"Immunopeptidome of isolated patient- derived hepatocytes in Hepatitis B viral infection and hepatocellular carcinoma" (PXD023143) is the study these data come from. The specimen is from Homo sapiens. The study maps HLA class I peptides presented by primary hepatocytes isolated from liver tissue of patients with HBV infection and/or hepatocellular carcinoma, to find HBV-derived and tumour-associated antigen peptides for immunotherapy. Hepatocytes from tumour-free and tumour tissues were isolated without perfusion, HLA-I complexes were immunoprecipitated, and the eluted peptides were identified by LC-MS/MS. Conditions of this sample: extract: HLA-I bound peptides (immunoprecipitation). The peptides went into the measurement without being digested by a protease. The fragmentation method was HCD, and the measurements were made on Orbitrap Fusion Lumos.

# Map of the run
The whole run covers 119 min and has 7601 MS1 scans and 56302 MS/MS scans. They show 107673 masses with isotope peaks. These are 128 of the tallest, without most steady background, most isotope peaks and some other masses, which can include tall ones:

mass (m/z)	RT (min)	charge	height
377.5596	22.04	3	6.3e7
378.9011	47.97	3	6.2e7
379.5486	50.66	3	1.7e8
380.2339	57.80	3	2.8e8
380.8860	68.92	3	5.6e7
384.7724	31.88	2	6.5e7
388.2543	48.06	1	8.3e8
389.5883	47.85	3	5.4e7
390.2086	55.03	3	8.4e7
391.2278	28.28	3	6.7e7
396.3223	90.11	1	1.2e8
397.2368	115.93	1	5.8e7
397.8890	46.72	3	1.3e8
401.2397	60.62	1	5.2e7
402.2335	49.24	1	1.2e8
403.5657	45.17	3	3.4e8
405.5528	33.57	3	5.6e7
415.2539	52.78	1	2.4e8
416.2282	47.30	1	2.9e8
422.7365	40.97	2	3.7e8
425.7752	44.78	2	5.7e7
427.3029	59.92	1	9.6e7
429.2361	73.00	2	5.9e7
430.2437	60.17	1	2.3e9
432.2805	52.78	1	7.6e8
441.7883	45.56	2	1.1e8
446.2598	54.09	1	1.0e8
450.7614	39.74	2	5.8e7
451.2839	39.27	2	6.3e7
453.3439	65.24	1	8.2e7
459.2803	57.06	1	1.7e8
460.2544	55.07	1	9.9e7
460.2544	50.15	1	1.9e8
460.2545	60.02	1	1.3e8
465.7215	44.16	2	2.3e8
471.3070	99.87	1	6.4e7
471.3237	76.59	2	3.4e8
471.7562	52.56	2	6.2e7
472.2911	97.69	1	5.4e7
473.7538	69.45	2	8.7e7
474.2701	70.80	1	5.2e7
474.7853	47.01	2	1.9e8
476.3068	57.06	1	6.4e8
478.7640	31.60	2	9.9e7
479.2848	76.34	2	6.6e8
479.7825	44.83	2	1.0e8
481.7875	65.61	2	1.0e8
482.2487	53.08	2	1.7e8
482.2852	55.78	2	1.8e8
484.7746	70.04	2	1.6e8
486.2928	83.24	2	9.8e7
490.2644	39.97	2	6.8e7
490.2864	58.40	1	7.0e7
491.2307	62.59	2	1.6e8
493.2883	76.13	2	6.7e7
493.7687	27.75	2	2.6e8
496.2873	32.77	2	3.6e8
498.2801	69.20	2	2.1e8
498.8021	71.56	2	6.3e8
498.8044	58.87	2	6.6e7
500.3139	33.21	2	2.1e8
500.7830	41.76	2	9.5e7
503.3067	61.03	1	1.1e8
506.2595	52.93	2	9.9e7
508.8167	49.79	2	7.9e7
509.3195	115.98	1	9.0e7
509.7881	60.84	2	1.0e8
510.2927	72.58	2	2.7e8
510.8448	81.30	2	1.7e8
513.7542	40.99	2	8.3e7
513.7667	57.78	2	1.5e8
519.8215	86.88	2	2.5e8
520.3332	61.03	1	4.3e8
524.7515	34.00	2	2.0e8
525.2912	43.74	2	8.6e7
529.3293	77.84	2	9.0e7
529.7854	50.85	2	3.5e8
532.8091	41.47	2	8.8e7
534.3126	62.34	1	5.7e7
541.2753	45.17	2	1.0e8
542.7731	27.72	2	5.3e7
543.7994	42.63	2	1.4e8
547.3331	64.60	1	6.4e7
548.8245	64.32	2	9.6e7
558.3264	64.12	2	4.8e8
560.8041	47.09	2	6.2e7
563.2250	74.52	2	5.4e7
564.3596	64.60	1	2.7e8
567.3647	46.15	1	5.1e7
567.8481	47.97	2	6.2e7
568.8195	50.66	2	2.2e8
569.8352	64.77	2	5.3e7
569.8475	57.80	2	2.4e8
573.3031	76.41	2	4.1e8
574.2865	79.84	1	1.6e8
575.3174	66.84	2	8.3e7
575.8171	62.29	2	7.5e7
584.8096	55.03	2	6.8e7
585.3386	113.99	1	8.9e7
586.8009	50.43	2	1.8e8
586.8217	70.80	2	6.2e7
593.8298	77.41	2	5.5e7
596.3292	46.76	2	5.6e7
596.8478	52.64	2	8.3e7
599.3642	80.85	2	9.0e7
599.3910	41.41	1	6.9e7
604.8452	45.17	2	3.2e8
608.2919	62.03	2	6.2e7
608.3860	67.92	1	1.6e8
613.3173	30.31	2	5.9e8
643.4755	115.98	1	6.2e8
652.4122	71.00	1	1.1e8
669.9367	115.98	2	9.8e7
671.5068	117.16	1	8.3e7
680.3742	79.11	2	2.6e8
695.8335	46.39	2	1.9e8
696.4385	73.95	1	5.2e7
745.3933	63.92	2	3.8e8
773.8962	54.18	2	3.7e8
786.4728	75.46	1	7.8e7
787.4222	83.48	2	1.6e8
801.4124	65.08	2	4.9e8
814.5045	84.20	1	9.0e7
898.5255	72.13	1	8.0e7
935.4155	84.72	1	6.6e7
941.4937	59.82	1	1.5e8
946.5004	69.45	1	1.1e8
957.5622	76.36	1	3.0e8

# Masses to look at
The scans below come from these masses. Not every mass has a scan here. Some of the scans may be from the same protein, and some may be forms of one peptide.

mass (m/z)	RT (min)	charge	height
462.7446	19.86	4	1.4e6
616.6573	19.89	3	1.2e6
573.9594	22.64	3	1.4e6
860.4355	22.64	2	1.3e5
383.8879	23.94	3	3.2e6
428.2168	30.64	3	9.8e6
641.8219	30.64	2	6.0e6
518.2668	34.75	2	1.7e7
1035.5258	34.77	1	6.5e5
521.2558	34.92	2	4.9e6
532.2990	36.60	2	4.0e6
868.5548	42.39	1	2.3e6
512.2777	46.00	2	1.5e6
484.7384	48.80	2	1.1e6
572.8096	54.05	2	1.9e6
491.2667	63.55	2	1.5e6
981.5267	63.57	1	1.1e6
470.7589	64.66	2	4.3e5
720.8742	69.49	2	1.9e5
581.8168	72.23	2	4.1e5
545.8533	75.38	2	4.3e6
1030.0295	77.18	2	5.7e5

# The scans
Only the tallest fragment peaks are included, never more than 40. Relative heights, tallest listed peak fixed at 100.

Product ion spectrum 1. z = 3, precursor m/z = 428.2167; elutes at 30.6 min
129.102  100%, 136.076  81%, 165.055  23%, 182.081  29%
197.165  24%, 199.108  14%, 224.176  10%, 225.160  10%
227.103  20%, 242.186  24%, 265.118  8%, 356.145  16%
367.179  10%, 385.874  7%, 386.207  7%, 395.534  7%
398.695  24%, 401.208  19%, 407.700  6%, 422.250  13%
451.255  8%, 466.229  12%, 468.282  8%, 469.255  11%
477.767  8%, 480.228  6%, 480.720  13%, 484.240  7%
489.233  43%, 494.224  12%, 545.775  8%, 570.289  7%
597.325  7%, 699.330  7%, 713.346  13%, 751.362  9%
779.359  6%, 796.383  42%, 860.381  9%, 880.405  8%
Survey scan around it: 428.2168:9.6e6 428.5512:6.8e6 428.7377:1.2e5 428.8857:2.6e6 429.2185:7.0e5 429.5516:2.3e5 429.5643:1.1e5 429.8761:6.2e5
First choice: KLPEEKTQM[Oxidation]Y (high)
Source protein: Aldehyde oxidase (AOX1, Q06278)
Peaks accounted for:
129.102  100% <?>, 136.076  81% <Imm-Y>, 165.055  23% <?>, 182.081  29% <y1>
197.165  24% <?>, 199.108  14% <?>, 224.176  10% <b2-H2O>, 225.160  10% <b2-NH3>
227.103  20% <?>, 242.186  24% <b2>, 265.118  8% <y2-CH4SO>, 356.145  16% <internal PEE>
367.179  10% <?>, 385.874  7% <?>, 386.207  7% <?>, 395.534  7% <?>
398.695  24% <?>, 401.208  19% <?>, 407.700  6% <?>, 422.250  13% <?>
451.255  8% <b4-NH3>, 466.229  12% <?>, 468.282  8% <b4>, 469.255  11% <b8-NH3++>
477.767  8% <b8++>, 480.228  6% <?>, 480.720  13% <?>, 484.240  7% <internal PEEK>
489.233  43% <?>, 494.224  12% <y4-CH4SO>, 545.775  8% <?>, 570.289  7% <?>
597.325  7% <b5>, 699.330  7% <?>, 713.346  13% <internal PEEKTQ>, 751.362  9% <y6-CH4SO>
779.359  6% <?>, 796.383  42% <?>, 860.381  9% <?>, 880.405  8% <y7-CH4SO>

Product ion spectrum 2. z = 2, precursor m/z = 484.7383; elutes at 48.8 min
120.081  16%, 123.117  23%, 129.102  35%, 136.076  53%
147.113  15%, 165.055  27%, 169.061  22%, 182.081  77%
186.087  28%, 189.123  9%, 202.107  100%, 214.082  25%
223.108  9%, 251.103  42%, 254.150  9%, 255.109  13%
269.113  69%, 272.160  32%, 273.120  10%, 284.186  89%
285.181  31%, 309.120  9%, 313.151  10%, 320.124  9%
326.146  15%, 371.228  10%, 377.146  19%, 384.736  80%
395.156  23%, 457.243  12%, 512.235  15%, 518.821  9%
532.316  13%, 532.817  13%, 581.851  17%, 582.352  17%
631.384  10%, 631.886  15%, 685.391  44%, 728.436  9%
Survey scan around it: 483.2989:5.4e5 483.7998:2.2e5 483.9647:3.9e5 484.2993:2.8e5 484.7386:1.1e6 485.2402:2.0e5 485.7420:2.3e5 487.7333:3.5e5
First choice: GQSALVGSSY (high)
Source protein: Glucose-6-phosphate exchanger SLC37A4 (SLC37A4, O43826)
Peaks accounted for:
120.081  16% <?>, 123.117  23% <?>, 129.102  35% <?>, 136.076  53% <Imm-Y>
147.113  15% <?>, 165.055  27% <?>, 169.061  22% <b2-NH3>, 182.081  77% <y1>
186.087  28% <b2>, 189.123  9% <?>, 202.107  100% <?>, 214.082  25% <?>
223.108  9% <?>, 251.103  42% <y2-H2O>, 254.150  9% <internal SAL-H2O>, 255.109  13% <b3-H2O>
269.113  69% <y2>, 272.160  32% <internal SAL>, 273.120  10% <b3>, 284.186  89% <?>
285.181  31% <?>, 309.120  9% <?>, 313.151  10% <?>, 320.124  9% <?>
326.146  15% <b4-H2O>, 371.228  10% <internal SALV>, 377.146  19% <?>, 384.736  80% <?>
395.156  23% <y4-H2O>, 457.243  12% <b5>, 512.235  15% <y5>, 518.821  9% <?>
532.316  13% <?>, 532.817  13% <?>, 581.851  17% <?>, 582.352  17% <?>
631.384  10% <?>, 631.886  15% <?>, 685.391  44% <?>, 728.436  9% <?>

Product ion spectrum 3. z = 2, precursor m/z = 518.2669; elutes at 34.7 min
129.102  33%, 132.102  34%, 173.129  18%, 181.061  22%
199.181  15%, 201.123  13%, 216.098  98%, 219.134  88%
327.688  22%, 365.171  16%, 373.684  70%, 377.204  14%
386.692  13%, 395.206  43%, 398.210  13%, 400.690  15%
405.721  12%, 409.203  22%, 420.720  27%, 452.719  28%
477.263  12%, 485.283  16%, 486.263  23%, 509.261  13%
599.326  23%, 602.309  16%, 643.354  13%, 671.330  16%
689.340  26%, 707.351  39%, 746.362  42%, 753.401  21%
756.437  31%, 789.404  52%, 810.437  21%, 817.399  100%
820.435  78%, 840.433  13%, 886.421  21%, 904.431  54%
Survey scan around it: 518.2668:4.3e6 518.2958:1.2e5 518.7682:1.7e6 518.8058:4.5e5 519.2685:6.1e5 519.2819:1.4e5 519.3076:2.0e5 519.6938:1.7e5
First choice: SQIRNM[Oxidation]ASL (high)
Source protein: Aldehyde oxidase (AOX1, Q06278)
Peaks accounted for:
129.102  33% <?>, 132.102  34% <y1>, 173.129  18% <?>, 181.061  22% <?>
199.181  15% <?>, 201.123  13% <y2-H2O>, 216.098  98% <b2>, 219.134  88% <y2>
327.688  22% <?>, 365.171  16% <b6-NH3++>, 373.684  70% <b6++>, 377.204  14% <?>
386.692  13% <?>, 395.206  43% <?>, 398.210  13% <?>, 400.690  15% <b7-NH3++>
405.721  12% <?>, 409.203  22% <b7++>, 420.720  27% <?>, 452.719  28% <b8++>
477.263  12% <?>, 485.283  16% <b4>, 486.263  23% <?>, 509.261  13% <precursor-H2O++>
599.326  23% <b5>, 602.309  16% <?>, 643.354  13% <y6-CH4SO>, 671.330  16% <?>
689.340  26% <y6-H2O>, 707.351  39% <y6>, 746.362  42% <b6>, 753.401  21% <b7-CH4SO>
756.437  31% <y7-CH4SO>, 789.404  52% <a7>, 810.437  21% <?>, 817.399  100% <b7>
820.435  78% <y7>, 840.433  13% <b8-CH4SO>, 886.421  21% <b8-H2O>, 904.431  54% <b8>

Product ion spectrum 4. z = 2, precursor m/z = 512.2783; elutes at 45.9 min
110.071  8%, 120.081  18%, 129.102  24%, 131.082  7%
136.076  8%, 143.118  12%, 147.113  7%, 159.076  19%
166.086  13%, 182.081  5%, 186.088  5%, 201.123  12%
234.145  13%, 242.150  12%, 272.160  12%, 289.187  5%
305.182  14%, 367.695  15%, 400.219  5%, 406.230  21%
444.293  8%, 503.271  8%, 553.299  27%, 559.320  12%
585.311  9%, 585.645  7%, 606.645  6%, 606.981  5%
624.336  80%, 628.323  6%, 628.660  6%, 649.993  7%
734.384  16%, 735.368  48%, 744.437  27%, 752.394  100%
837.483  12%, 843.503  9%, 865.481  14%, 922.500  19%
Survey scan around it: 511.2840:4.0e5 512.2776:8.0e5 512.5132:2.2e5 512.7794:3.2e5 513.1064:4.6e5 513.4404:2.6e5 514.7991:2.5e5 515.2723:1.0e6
First choice: TGIQAFTASK (high)
Source protein: Glutaryl-CoA dehydrogenase, mitochondrial (GCDH, Q92947)
Peaks accounted for:
110.071  8% <?>, 120.081  18% <Imm-F>, 129.102  24% <y1-H2O>, 131.082  7% <a2>
136.076  8% <?>, 143.118  12% <?>, 147.113  7% <y1>, 159.076  19% <b2>
166.086  13% <?>, 182.081  5% <?>, 186.088  5% <?>, 201.123  12% <?>
234.145  13% <y2>, 242.150  12% <internal IQ>, 272.160  12% <b3>, 289.187  5% <?>
305.182  14% <y3>, 367.695  15% <y7-H2O++>, 400.219  5% <b4>, 406.230  21% <y4>
444.293  8% <?>, 503.271  8% <precursor-H2O++>, 553.299  27% <y5>, 559.320  12% <?>
585.311  9% <?>, 585.645  7% <?>, 606.645  6% <?>, 606.981  5% <?>
624.336  80% <y6>, 628.323  6% <?>, 628.660  6% <?>, 649.993  7% <?>
734.384  16% <y7-H2O>, 735.368  48% <y7-NH3>, 744.437  27% <?>, 752.394  100% <y7>
837.483  12% <?>, 843.503  9% <?>, 865.481  14% <y8>, 922.500  19% <y9>

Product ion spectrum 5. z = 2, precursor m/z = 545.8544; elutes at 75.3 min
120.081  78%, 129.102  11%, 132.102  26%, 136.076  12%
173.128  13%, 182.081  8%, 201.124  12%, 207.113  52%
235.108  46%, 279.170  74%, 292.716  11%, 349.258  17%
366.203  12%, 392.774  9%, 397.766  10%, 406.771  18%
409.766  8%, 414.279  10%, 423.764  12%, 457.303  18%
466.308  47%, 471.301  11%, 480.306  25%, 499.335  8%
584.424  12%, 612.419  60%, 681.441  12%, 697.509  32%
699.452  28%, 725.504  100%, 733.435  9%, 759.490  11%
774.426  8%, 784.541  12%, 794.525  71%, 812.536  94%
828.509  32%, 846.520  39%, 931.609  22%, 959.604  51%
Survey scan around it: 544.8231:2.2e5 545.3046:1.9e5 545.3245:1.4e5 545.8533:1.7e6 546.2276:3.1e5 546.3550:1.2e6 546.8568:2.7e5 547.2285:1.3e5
First choice: KRTLIISFL (high)
Source protein: Aldehyde oxidase (AOX1, Q06278)
Peaks accounted for:
120.081  78% <Imm-F>, 129.102  11% <?>, 132.102  26% <y1>, 136.076  12% <?>
173.128  13% <internal IS-CO>, 182.081  8% <?>, 201.124  12% <internal IS>, 207.113  52% <internal SF-CO>
235.108  46% <internal SF>, 279.170  74% <y2>, 292.716  11% <?>, 349.258  17% <?>
366.203  12% <y3>, 392.774  9% <?>, 397.766  10% <b7-H2O++>, 406.771  18% <b7++>
409.766  8% <?>, 414.279  10% <?>, 423.764  12% <?>, 457.303  18% <?>
466.308  47% <?>, 471.301  11% <b8-H2O++>, 480.306  25% <b8++>, 499.335  8% <b4>
584.424  12% <a5>, 612.419  60% <b5>, 681.441  12% <?>, 697.509  32% <a6>
699.452  28% <?>, 725.504  100% <b6>, 733.435  9% <?>, 759.490  11% <?>
774.426  8% <?>, 784.541  12% <a7>, 794.525  71% <b7-H2O>, 812.536  94% <b7>
828.509  32% <?>, 846.520  39% <?>, 931.609  22% <a8>, 959.604  51% <b8>

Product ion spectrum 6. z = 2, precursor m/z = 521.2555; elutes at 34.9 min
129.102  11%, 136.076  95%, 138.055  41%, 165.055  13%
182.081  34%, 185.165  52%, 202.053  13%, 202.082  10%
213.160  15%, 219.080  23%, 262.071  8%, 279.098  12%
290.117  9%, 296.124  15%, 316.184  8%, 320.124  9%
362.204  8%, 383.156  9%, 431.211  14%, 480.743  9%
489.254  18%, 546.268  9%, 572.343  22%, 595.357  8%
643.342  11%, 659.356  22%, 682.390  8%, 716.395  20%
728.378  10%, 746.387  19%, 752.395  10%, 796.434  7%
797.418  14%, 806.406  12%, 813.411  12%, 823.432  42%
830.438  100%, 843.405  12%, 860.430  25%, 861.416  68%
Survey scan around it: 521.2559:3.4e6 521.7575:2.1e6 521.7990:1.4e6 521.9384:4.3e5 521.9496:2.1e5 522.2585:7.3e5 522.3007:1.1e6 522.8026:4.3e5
First choice: AM[Oxidation]AKAGLSNY (high)
Source protein: Glucose-6-phosphate exchanger SLC37A4 (SLC37A4, O43826)
Peaks accounted for:
129.102  11% <?>, 136.076  95% <Imm-Y>, 138.055  41% <?>, 165.055  13% <?>
182.081  34% <y1>, 185.165  52% <?>, 202.053  13% <?>, 202.082  10% <internal SN>
213.160  15% <?>, 219.080  23% <b2>, 262.071  8% <?>, 279.098  12% <y2-NH3>
290.117  9% <b3>, 296.124  15% <y2>, 316.184  8% <?>, 320.124  9% <?>
362.204  8% <?>, 383.156  9% <y3>, 431.211  14% <?>, 480.743  9% <?>
489.254  18% <b5>, 546.268  9% <b6>, 572.343  22% <?>, 595.357  8% <b7-CH4SO>
643.342  11% <?>, 659.356  22% <b7>, 682.390  8% <b8-CH4SO>, 716.395  20% <?>
728.378  10% <b8-H2O>, 746.387  19% <b8>, 752.395  10% <y7>, 796.434  7% <b9-CH4SO>
797.418  14% <?>, 806.406  12% <y8-NH3>, 813.411  12% <?>, 823.432  42% <y8>
830.438  100% <?>, 843.405  12% <b9-NH3>, 860.430  25% <b9>, 861.416  68% <?>
Looks chimeric with: VINGSPISQK, charge 2, m/z 521.80; its peaks: 213.16 [b2], 362.20 [y3], 572.34 [y5], 716.40 [y7], 830.44 [y8]

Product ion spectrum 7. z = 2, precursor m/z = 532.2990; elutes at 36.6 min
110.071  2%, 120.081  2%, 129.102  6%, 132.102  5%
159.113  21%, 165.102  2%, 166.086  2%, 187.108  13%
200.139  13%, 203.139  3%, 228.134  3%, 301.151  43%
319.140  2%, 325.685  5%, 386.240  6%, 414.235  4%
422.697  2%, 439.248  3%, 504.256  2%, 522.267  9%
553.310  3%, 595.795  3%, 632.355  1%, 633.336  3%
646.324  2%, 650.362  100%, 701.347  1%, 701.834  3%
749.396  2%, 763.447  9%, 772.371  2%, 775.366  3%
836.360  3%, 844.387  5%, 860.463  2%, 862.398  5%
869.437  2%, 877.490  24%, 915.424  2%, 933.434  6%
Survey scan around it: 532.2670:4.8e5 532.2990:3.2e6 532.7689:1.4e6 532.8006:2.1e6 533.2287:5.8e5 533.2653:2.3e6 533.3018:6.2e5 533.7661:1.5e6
First choice: SVNIPYSRK (high)
Source protein: Aldehyde oxidase (AOX1, Q06278)
Peaks accounted for:
110.071  2% <?>, 120.081  2% <?>, 129.102  6% <y1-H2O>, 132.102  5% <?>
159.113  21% <a2>, 165.102  2% <?>, 166.086  2% <?>, 187.108  13% <b2>
200.139  13% <internal NI-CO>, 203.139  3% <?>, 228.134  3% <internal NI>, 301.151  43% <b3>
319.140  2% <?>, 325.685  5% <y5++>, 386.240  6% <a4>, 414.235  4% <b4>
422.697  2% <?>, 439.248  3% <y7++>, 504.256  2% <internal PYSR>, 522.267  9% <?>
553.310  3% <y4>, 595.795  3% <?>, 632.355  1% <y5-H2O>, 633.336  3% <y5-NH3>
646.324  2% <?>, 650.362  100% <y5>, 701.347  1% <?>, 701.834  3% <?>
749.396  2% <?>, 763.447  9% <y6>, 772.371  2% <?>, 775.366  3% <?>
836.360  3% <?>, 844.387  5% <?>, 860.463  2% <y7-NH3>, 862.398  5% <?>
869.437  2% <?>, 877.490  24% <y7>, 915.424  2% <?>, 933.434  6% <?>
Looks chimeric with: KLM[Oxidation]EQESAL, charge 2, m/z 532.77; its peaks: 132.10 [y1], 203.14 [y2], 646.32 [b5], 775.37 [b6], 862.40 [b7], 933.43 [b8]

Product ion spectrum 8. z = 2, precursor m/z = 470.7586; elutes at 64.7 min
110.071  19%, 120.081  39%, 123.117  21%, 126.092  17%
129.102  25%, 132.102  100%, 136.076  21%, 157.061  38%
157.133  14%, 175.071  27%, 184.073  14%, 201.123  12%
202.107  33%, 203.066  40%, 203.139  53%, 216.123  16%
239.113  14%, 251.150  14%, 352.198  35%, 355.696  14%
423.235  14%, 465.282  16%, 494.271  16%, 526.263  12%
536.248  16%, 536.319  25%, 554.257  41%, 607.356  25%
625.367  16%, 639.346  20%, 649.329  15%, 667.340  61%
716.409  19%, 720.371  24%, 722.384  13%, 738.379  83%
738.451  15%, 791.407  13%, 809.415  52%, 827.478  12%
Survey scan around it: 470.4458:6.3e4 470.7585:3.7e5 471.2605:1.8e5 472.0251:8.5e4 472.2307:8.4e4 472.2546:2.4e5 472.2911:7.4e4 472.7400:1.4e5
First choice: SDLTHLAAL (high)
Source protein: Tigger transposable element-derived protein 5 (TIGD5, Q53EQ6)
Peaks accounted for:
110.071  19% <Imm-H>, 120.081  39% <?>, 123.117  21% <?>, 126.092  17% <?>
129.102  25% <?>, 132.102  100% <y1>, 136.076  21% <?>, 157.061  38% <?>
157.133  14% <?>, 175.071  27% <a2>, 184.073  14% <?>, 201.123  12% <?>
202.107  33% <?>, 203.066  40% <b2>, 203.139  53% <y2>, 216.123  16% <?>
239.113  14% <internal TH>, 251.150  14% <internal HL>, 352.198  35% <internal LTH>, 355.696  14% <?>
423.235  14% <internal THLA>, 465.282  16% <internal LTHL>, 494.271  16% <?>, 526.263  12% <a5>
536.248  16% <b5-H2O>, 536.319  25% <?>, 554.257  41% <b5>, 607.356  25% <y6-H2O>
625.367  16% <y6>, 639.346  20% <a6>, 649.329  15% <b6-H2O>, 667.340  61% <b6>
716.409  19% <?>, 720.371  24% <b7-H2O>, 722.384  13% <?>, 738.379  83% <b7>
738.451  15% <y7>, 791.407  13% <b8-H2O>, 809.415  52% <b8>, 827.478  12% <?>

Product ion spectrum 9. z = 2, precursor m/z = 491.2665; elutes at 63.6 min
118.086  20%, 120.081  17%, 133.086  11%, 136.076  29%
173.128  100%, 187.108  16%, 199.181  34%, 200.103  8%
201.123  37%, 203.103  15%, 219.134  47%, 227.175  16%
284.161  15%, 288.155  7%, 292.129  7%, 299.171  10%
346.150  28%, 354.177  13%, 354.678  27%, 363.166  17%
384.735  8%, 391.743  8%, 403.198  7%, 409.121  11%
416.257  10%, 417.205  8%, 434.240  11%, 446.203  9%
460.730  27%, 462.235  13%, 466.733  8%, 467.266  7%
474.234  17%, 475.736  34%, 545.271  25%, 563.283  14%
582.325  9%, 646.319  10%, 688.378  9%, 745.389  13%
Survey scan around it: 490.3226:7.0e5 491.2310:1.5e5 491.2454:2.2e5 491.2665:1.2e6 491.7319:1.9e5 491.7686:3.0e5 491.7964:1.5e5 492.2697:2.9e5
First choice: SLYGAAVTTV (fairly high)
Source protein: Aldehyde oxidase (AOX1, Q06278)
Peaks accounted for:
118.086  20% <y1>, 120.081  17% <?>, 133.086  11% <?>, 136.076  29% <Imm-Y>
173.128  100% <a2>, 187.108  16% <?>, 199.181  34% <?>, 200.103  8% <internal GAA>
201.123  37% <b2>, 203.103  15% <internal TT>, 219.134  47% <y2>, 227.175  16% <?>
284.161  15% <?>, 288.155  7% <?>, 292.129  7% <internal YGA>, 299.171  10% <internal GAAV>
346.150  28% <?>, 354.177  13% <?>, 354.678  27% <?>, 363.166  17% <internal YGAA>
384.735  8% <?>, 391.743  8% <?>, 403.198  7% <b4-H2O>, 409.121  11% <?>
416.257  10% <?>, 417.205  8% <?>, 434.240  11% <?>, 446.203  9% <?>
460.730  27% <?>, 462.235  13% <?>, 466.733  8% <?>, 467.266  7% <?>
474.234  17% <b5-H2O>, 475.736  34% <?>, 545.271  25% <b6-H2O>, 563.283  14% <b6>
582.325  9% <?>, 646.319  10% <?>, 688.378  9% <?>, 745.389  13% <b8-H2O>

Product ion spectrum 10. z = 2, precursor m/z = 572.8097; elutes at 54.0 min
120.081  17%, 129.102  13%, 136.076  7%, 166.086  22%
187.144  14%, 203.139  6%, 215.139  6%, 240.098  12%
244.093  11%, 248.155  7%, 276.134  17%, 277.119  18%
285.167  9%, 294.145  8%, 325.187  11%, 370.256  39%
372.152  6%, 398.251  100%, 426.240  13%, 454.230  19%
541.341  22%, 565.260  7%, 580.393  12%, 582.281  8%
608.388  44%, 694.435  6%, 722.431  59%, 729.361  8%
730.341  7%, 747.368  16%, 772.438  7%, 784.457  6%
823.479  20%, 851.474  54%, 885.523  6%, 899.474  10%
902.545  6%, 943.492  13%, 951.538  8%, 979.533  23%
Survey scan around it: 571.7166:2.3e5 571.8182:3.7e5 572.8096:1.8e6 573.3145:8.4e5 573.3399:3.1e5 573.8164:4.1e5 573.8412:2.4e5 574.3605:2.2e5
First choice: RQIPLNEQF (high)
Source protein: Aldehyde oxidase (AOX1, Q06278)
Peaks accounted for:
120.081  17% <Imm-F>, 129.102  13% <?>, 136.076  7% <?>, 166.086  22% <y1>
187.144  14% <?>, 203.139  6% <?>, 215.139  6% <?>, 240.098  12% <?>
244.093  11% <internal NE>, 248.155  7% <b4++>, 276.134  17% <y2-H2O>, 277.119  18% <y2-NH3>
285.167  9% <b2>, 294.145  8% <y2>, 325.187  11% <internal PLN>, 370.256  39% <a3>
372.152  6% <internal NEQ>, 398.251  100% <b3>, 426.240  13% <b7++>, 454.230  19% <internal PLNE>
541.341  22% <?>, 565.260  7% <?>, 580.393  12% <a5>, 582.281  8% <?>
608.388  44% <b5>, 694.435  6% <a6>, 722.431  59% <b6>, 729.361  8% <y6-H2O>
730.341  7% <y6-NH3>, 747.368  16% <y6>, 772.438  7% <?>, 784.457  6% <?>
823.479  20% <a7>, 851.474  54% <b7>, 885.523  6% <?>, 899.474  10% <?>
902.545  6% <?>, 943.492  13% <?>, 951.538  8% <a8>, 979.533  23% <b8>

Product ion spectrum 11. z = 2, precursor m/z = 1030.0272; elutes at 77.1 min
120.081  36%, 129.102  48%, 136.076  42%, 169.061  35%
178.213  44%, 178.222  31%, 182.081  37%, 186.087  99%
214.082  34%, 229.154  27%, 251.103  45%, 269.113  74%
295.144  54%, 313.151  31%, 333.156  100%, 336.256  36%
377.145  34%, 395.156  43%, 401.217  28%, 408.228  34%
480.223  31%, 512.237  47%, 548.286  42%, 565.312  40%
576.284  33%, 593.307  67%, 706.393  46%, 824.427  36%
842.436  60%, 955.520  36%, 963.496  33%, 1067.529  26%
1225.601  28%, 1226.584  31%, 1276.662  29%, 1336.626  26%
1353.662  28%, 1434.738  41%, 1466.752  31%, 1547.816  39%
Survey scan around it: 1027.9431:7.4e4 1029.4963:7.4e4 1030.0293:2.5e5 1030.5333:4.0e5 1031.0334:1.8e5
Relative to scan 2, the neutral mass is about 1090.58 Da heavier. Recurring here: scan 2's b2, y1, y2 and y5. Shifted by that mass: scan 2's b5 to 1547.82 (b14 here).
First choice: GQFFLIQEKGQSALVGSSY (high)
Source protein: Glucose-6-phosphate exchanger SLC37A4 (SLC37A4, O43826)
Peaks accounted for:
120.081  36% <Imm-F>, 129.102  48% <?>, 136.076  42% <Imm-Y>, 169.061  35% <b2-NH3>
178.213  44% <?>, 178.222  31% <?>, 182.081  37% <y1>, 186.087  99% <b2>
214.082  34% <?>, 229.154  27% <?>, 251.103  45% <y2-H2O>, 269.113  74% <y2>
295.144  54% <internal FF>, 313.151  31% <?>, 333.156  100% <b3>, 336.256  36% <?>
377.145  34% <?>, 395.156  43% <y4-H2O>, 401.217  28% <?>, 408.228  34% <internal FFL>
480.223  31% <b4>, 512.237  47% <y5>, 548.286  42% <?>, 565.312  40% <a5>
576.284  33% <b5-NH3>, 593.307  67% <b5>, 706.393  46% <b6>, 824.427  36% <?>
842.436  60% <?>, 955.520  36% <?>, 963.496  33% <b8>, 1067.529  26% <?>
1225.601  28% <y12>, 1226.584  31% <?>, 1276.662  29% <b11>, 1336.626  26% <y13-NH3>
1353.662  28% <y13>, 1434.738  41% <b13>, 1466.752  31% <y14>, 1547.816  39% <b14>

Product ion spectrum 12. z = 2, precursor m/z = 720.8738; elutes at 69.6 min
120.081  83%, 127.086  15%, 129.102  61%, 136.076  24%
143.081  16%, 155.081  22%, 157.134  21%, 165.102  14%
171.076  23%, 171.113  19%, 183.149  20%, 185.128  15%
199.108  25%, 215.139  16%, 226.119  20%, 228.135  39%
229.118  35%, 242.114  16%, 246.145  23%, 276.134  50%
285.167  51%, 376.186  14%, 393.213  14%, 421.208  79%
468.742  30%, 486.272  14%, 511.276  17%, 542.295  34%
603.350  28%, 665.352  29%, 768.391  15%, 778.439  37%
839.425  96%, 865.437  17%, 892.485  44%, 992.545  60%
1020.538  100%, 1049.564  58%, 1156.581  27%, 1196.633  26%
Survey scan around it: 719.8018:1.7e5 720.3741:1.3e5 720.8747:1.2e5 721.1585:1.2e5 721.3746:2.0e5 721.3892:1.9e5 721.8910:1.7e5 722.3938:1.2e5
First choice: RQPPWLNQPTGF (fairly high)
Source protein: LIM domain only protein 7 (LMO7, Q8WWI1)
Peaks accounted for:
120.081  83% <Imm-F>, 127.086  15% <?>, 129.102  61% <?>, 136.076  24% <?>
143.081  16% <?>, 155.081  22% <?>, 157.134  21% <?>, 165.102  14% <?>
171.076  23% <?>, 171.113  19% <?>, 183.149  20% <?>, 185.128  15% <?>
199.108  25% <?>, 215.139  16% <?>, 226.119  20% <?>, 228.135  39% <?>
229.118  35% <?>, 242.114  16% <?>, 246.145  23% <?>, 276.134  50% <?>
285.167  51% <b2>, 376.186  14% <?>, 393.213  14% <?>, 421.208  79% <y4>
468.742  30% <?>, 486.272  14% <?>, 511.276  17% <?>, 542.295  34% <?>
603.350  28% <?>, 665.352  29% <b5>, 768.391  15% <?>, 778.439  37% <b6>
839.425  96% <?>, 865.437  17% <?>, 892.485  44% <b7>, 992.545  60% <a8>
1020.538  100% <b8>, 1049.564  58% <?>, 1156.581  27% <y10>, 1196.633  26% <?>

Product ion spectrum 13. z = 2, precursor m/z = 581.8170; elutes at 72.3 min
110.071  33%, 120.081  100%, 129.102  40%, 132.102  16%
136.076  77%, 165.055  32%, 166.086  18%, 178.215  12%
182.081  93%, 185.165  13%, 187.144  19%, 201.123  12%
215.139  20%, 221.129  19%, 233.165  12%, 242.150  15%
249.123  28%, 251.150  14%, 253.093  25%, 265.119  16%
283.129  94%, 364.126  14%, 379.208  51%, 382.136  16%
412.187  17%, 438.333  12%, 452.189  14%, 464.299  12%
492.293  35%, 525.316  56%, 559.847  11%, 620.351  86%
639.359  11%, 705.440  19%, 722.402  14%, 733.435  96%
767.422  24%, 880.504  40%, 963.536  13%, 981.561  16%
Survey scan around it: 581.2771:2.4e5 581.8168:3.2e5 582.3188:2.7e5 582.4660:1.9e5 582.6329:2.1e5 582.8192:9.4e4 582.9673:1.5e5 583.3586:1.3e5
First choice: LQHLQIFTY (high)
Source protein: E3 ubiquitin-protein ligase ZNF598 (ZNF598, Q86UK7)
Peaks accounted for:
110.071  33% <Imm-H>, 120.081  100% <Imm-F>, 129.102  40% <?>, 132.102  16% <?>
136.076  77% <Imm-Y>, 165.055  32% <?>, 166.086  18% <?>, 178.215  12% <?>
182.081  93% <y1>, 185.165  13% <?>, 187.144  19% <?>, 201.123  12% <?>
215.139  20% <?>, 221.129  19% <internal FT-CO>, 233.165  12% <?>, 242.150  15% <b2>
249.123  28% <internal FT>, 251.150  14% <internal HL>, 253.093  25% <?>, 265.119  16% <y2-H2O>
283.129  94% <y2>, 364.126  14% <?>, 379.208  51% <b3>, 382.136  16% <?>
412.187  17% <y3-H2O>, 438.333  12% <?>, 452.189  14% <?>, 464.299  12% <a4>
492.293  35% <b4>, 525.316  56% <?>, 559.847  11% <?>, 620.351  86% <b5>
639.359  11% <?>, 705.440  19% <a6>, 722.402  14% <?>, 733.435  96% <b6>
767.422  24% <?>, 880.504  40% <b7>, 963.536  13% <b8-H2O>, 981.561  16% <b8>

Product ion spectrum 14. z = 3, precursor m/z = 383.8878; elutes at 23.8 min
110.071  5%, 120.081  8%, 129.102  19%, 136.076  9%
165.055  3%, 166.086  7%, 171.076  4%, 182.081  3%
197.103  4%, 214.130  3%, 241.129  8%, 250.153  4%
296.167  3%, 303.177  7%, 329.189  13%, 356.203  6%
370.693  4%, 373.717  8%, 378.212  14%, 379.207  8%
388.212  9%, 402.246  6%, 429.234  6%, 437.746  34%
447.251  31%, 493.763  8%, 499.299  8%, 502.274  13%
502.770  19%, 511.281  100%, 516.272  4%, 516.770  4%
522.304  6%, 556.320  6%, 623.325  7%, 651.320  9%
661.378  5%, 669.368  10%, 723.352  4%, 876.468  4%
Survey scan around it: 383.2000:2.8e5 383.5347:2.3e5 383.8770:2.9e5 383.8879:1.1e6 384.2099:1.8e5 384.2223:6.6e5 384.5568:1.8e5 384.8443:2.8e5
First choice: KQSQRTRVF (high)
Source protein: Aldehyde oxidase (AOX1, Q06278)
Peaks accounted for:
110.071  5% <?>, 120.081  8% <b2-H2O++>, 129.102  19% <?>, 136.076  9% <?>
165.055  3% <?>, 166.086  7% <y1>, 171.076  4% <?>, 182.081  3% <?>
197.103  4% <?>, 214.130  3% <?>, 241.129  8% <?>, 250.153  4% <?>
296.167  3% <?>, 303.177  7% <?>, 329.189  13% <?>, 356.203  6% <b6-H2O++>
370.693  4% <?>, 373.717  8% <?>, 378.212  14% <precursor-NH3+++>, 379.207  8% <?>
388.212  9% <?>, 402.246  6% <?>, 429.234  6% <?>, 437.746  34% <?>
447.251  31% <y7++>, 493.763  8% <?>, 499.299  8% <?>, 502.274  13% <y8-H2O++>
502.770  19% <y8-NH3++>, 511.281  100% <y8++>, 516.272  4% <?>, 516.770  4% <?>
522.304  6% <y4>, 556.320  6% <?>, 623.325  7% <?>, 651.320  9% <?>
661.378  5% <y5-NH3>, 669.368  10% <?>, 723.352  4% <?>, 876.468  4% <y7-NH3>

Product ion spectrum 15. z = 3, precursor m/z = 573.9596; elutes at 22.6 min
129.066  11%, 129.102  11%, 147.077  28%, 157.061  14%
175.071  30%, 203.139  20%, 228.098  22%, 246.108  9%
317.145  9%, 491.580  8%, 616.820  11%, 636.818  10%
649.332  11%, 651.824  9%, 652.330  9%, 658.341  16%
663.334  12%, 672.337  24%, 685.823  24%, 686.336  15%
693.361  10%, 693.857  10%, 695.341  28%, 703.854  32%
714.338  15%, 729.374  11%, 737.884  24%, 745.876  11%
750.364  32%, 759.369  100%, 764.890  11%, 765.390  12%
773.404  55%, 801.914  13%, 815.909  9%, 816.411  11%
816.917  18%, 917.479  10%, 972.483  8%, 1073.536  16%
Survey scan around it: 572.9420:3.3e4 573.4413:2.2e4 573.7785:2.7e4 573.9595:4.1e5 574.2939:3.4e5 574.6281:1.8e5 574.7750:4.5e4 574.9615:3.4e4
First choice: SSAAQTEKGGRTQSQLA (high)
Source protein: Glutaryl-CoA dehydrogenase, mitochondrial (GCDH, Q92947)
Peaks accounted for:
129.066  11% <?>, 129.102  11% <?>, 147.077  28% <a2>, 157.061  14% <b2-H2O>
175.071  30% <b2>, 203.139  20% <y2>, 228.098  22% <b3-H2O>, 246.108  9% <b3>
317.145  9% <b4>, 491.580  8% <?>, 616.820  11% <?>, 636.818  10% <?>
649.332  11% <?>, 651.824  9% <b13++>, 652.330  9% <b13++ M+1>, 658.341  16% <?>
663.334  12% <?>, 672.337  24% <?>, 685.823  24% <?>, 686.336  15% <b14-H2O++>
693.361  10% <y13-H2O++>, 693.857  10% <y13-NH3++>, 695.341  28% <b14++>, 703.854  32% <?>
714.338  15% <?>, 729.374  11% <y14-NH3++>, 737.884  24% <y14++>, 745.876  11% <?>
750.364  32% <b15-H2O++>, 759.369  100% <b15++>, 764.890  11% <y15-NH3++>, 765.390  12% <y15-NH3++ M+1>
773.404  55% <y15++>, 801.914  13% <?>, 815.909  9% <b16++>, 816.411  11% <b16++ M+1>
816.917  18% <y16++>, 917.479  10% <y9>, 972.483  8% <?>, 1073.536  16% <b11>

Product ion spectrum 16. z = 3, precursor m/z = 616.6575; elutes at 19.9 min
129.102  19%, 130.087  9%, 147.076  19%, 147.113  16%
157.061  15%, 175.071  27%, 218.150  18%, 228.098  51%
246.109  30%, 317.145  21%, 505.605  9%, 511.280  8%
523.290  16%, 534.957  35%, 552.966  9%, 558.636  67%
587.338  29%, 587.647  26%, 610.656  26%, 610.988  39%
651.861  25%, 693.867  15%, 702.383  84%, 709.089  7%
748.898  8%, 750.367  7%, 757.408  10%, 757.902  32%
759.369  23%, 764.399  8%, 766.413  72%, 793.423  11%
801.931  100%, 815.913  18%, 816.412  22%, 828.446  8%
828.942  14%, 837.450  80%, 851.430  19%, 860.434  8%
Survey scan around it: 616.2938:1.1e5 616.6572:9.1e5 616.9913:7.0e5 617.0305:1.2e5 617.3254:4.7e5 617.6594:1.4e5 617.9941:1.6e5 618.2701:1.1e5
Against scan 15, the neutral mass is about 128.09 Da heavier. The peaks in common include that scan's b2, b3, b4, b15++ and b16++. Moved by the same mass, divided by the ion's charge: scan 15's y14++ to 801.93 (y15++ here), y15++ to 837.45 (y16++ here).
First choice: SSAAQTEKGGRTQSQLAK (high)
Source protein: Glutaryl-CoA dehydrogenase, mitochondrial (GCDH, Q92947)
Peaks accounted for:
129.102  19% <y1-H2O>, 130.087  9% <y1-NH3>, 147.076  19% <a2>, 147.113  16% <y1>
157.061  15% <b2-H2O>, 175.071  27% <b2>, 218.150  18% <y2>, 228.098  51% <b3-H2O>
246.109  30% <b3>, 317.145  21% <b4>, 505.605  9% <?>, 511.280  8% <?>
523.290  16% <y10++>, 534.957  35% <y15+++>, 552.966  9% <?>, 558.636  67% <y16+++>
587.338  29% <y11++>, 587.647  26% <y17+++>, 610.656  26% <precursor-H2O+++>, 610.988  39% <precursor-H2O+++ M+1>
651.861  25% <y12++>, 693.867  15% <y13-NH3++>, 702.383  84% <y13++>, 709.089  7% <?>
748.898  8% <?>, 750.367  7% <b15-H2O++>, 757.408  10% <?>, 757.902  32% <y14-NH3++>
759.369  23% <b15++>, 764.399  8% <?>, 766.413  72% <y14++>, 793.423  11% <y15-NH3++>
801.931  100% <y15++>, 815.913  18% <b16++>, 816.412  22% <b16++ M+1>, 828.446  8% <y16-H2O++>
828.942  14% <y16-NH3++>, 837.450  80% <y16++>, 851.430  19% <b17++>, 860.434  8% <?>

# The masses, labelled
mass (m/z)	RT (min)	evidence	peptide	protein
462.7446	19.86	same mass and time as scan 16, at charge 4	SSAAQTEKGGRTQSQLAK	GCDH
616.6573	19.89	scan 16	SSAAQTEKGGRTQSQLAK	GCDH
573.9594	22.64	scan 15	SSAAQTEKGGRTQSQLA	GCDH
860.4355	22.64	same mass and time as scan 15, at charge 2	SSAAQTEKGGRTQSQLA	GCDH
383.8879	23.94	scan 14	KQSQRTRVF	AOX1
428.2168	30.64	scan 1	KLPEEKTQM[Oxidation]Y	AOX1
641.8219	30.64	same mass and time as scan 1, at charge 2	KLPEEKTQM[Oxidation]Y	AOX1
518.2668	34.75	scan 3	SQIRNM[Oxidation]ASL	AOX1
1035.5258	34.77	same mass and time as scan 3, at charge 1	SQIRNM[Oxidation]ASL	AOX1
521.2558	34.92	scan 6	AM[Oxidation]AKAGLSNY	SLC37A4
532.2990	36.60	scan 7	SVNIPYSRK	AOX1
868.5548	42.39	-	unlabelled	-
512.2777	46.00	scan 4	TGIQAFTASK	GCDH
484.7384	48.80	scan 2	GQSALVGSSY	SLC37A4
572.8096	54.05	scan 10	RQIPLNEQF	AOX1
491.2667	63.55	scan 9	SLYGAAVTTV	AOX1
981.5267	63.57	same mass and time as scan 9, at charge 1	SLYGAAVTTV	AOX1
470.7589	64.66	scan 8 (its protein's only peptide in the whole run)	SDLTHLAAL	TIGD5 (rests on one peptide)
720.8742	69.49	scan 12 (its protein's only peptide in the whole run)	RQPPWLNQPTGF	LMO7 (rests on one peptide)
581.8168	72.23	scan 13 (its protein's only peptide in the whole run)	LQHLQIFTY	ZNF598 (rests on one peptide)
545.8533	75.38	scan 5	KRTLIISFL	AOX1
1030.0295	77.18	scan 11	GQFFLIQEKGQSALVGSSY	SLC37A4

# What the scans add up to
- Scans 1, 3, 5, 7, 9, 10 and 14: 7 peptides of Aldehyde oxidase (AOX1, Q06278). These scans cover residues 80-89, 228-236, 325-334, 347-355, 388-396, 413-421 and 515-523 of its 1338 residues.
- Scans 2, 6 and 11: 3 peptides of Glucose-6-phosphate exchanger SLC37A4 (SLC37A4, O43826). These scans cover residues 247-265 and 287-296 of its 429 residues.
- Scans 4, 15 and 16: 3 peptides of Glutaryl-CoA dehydrogenase, mitochondrial (GCDH, Q92947). These scans cover residues 25-42 and 429-438 of its 438 residues.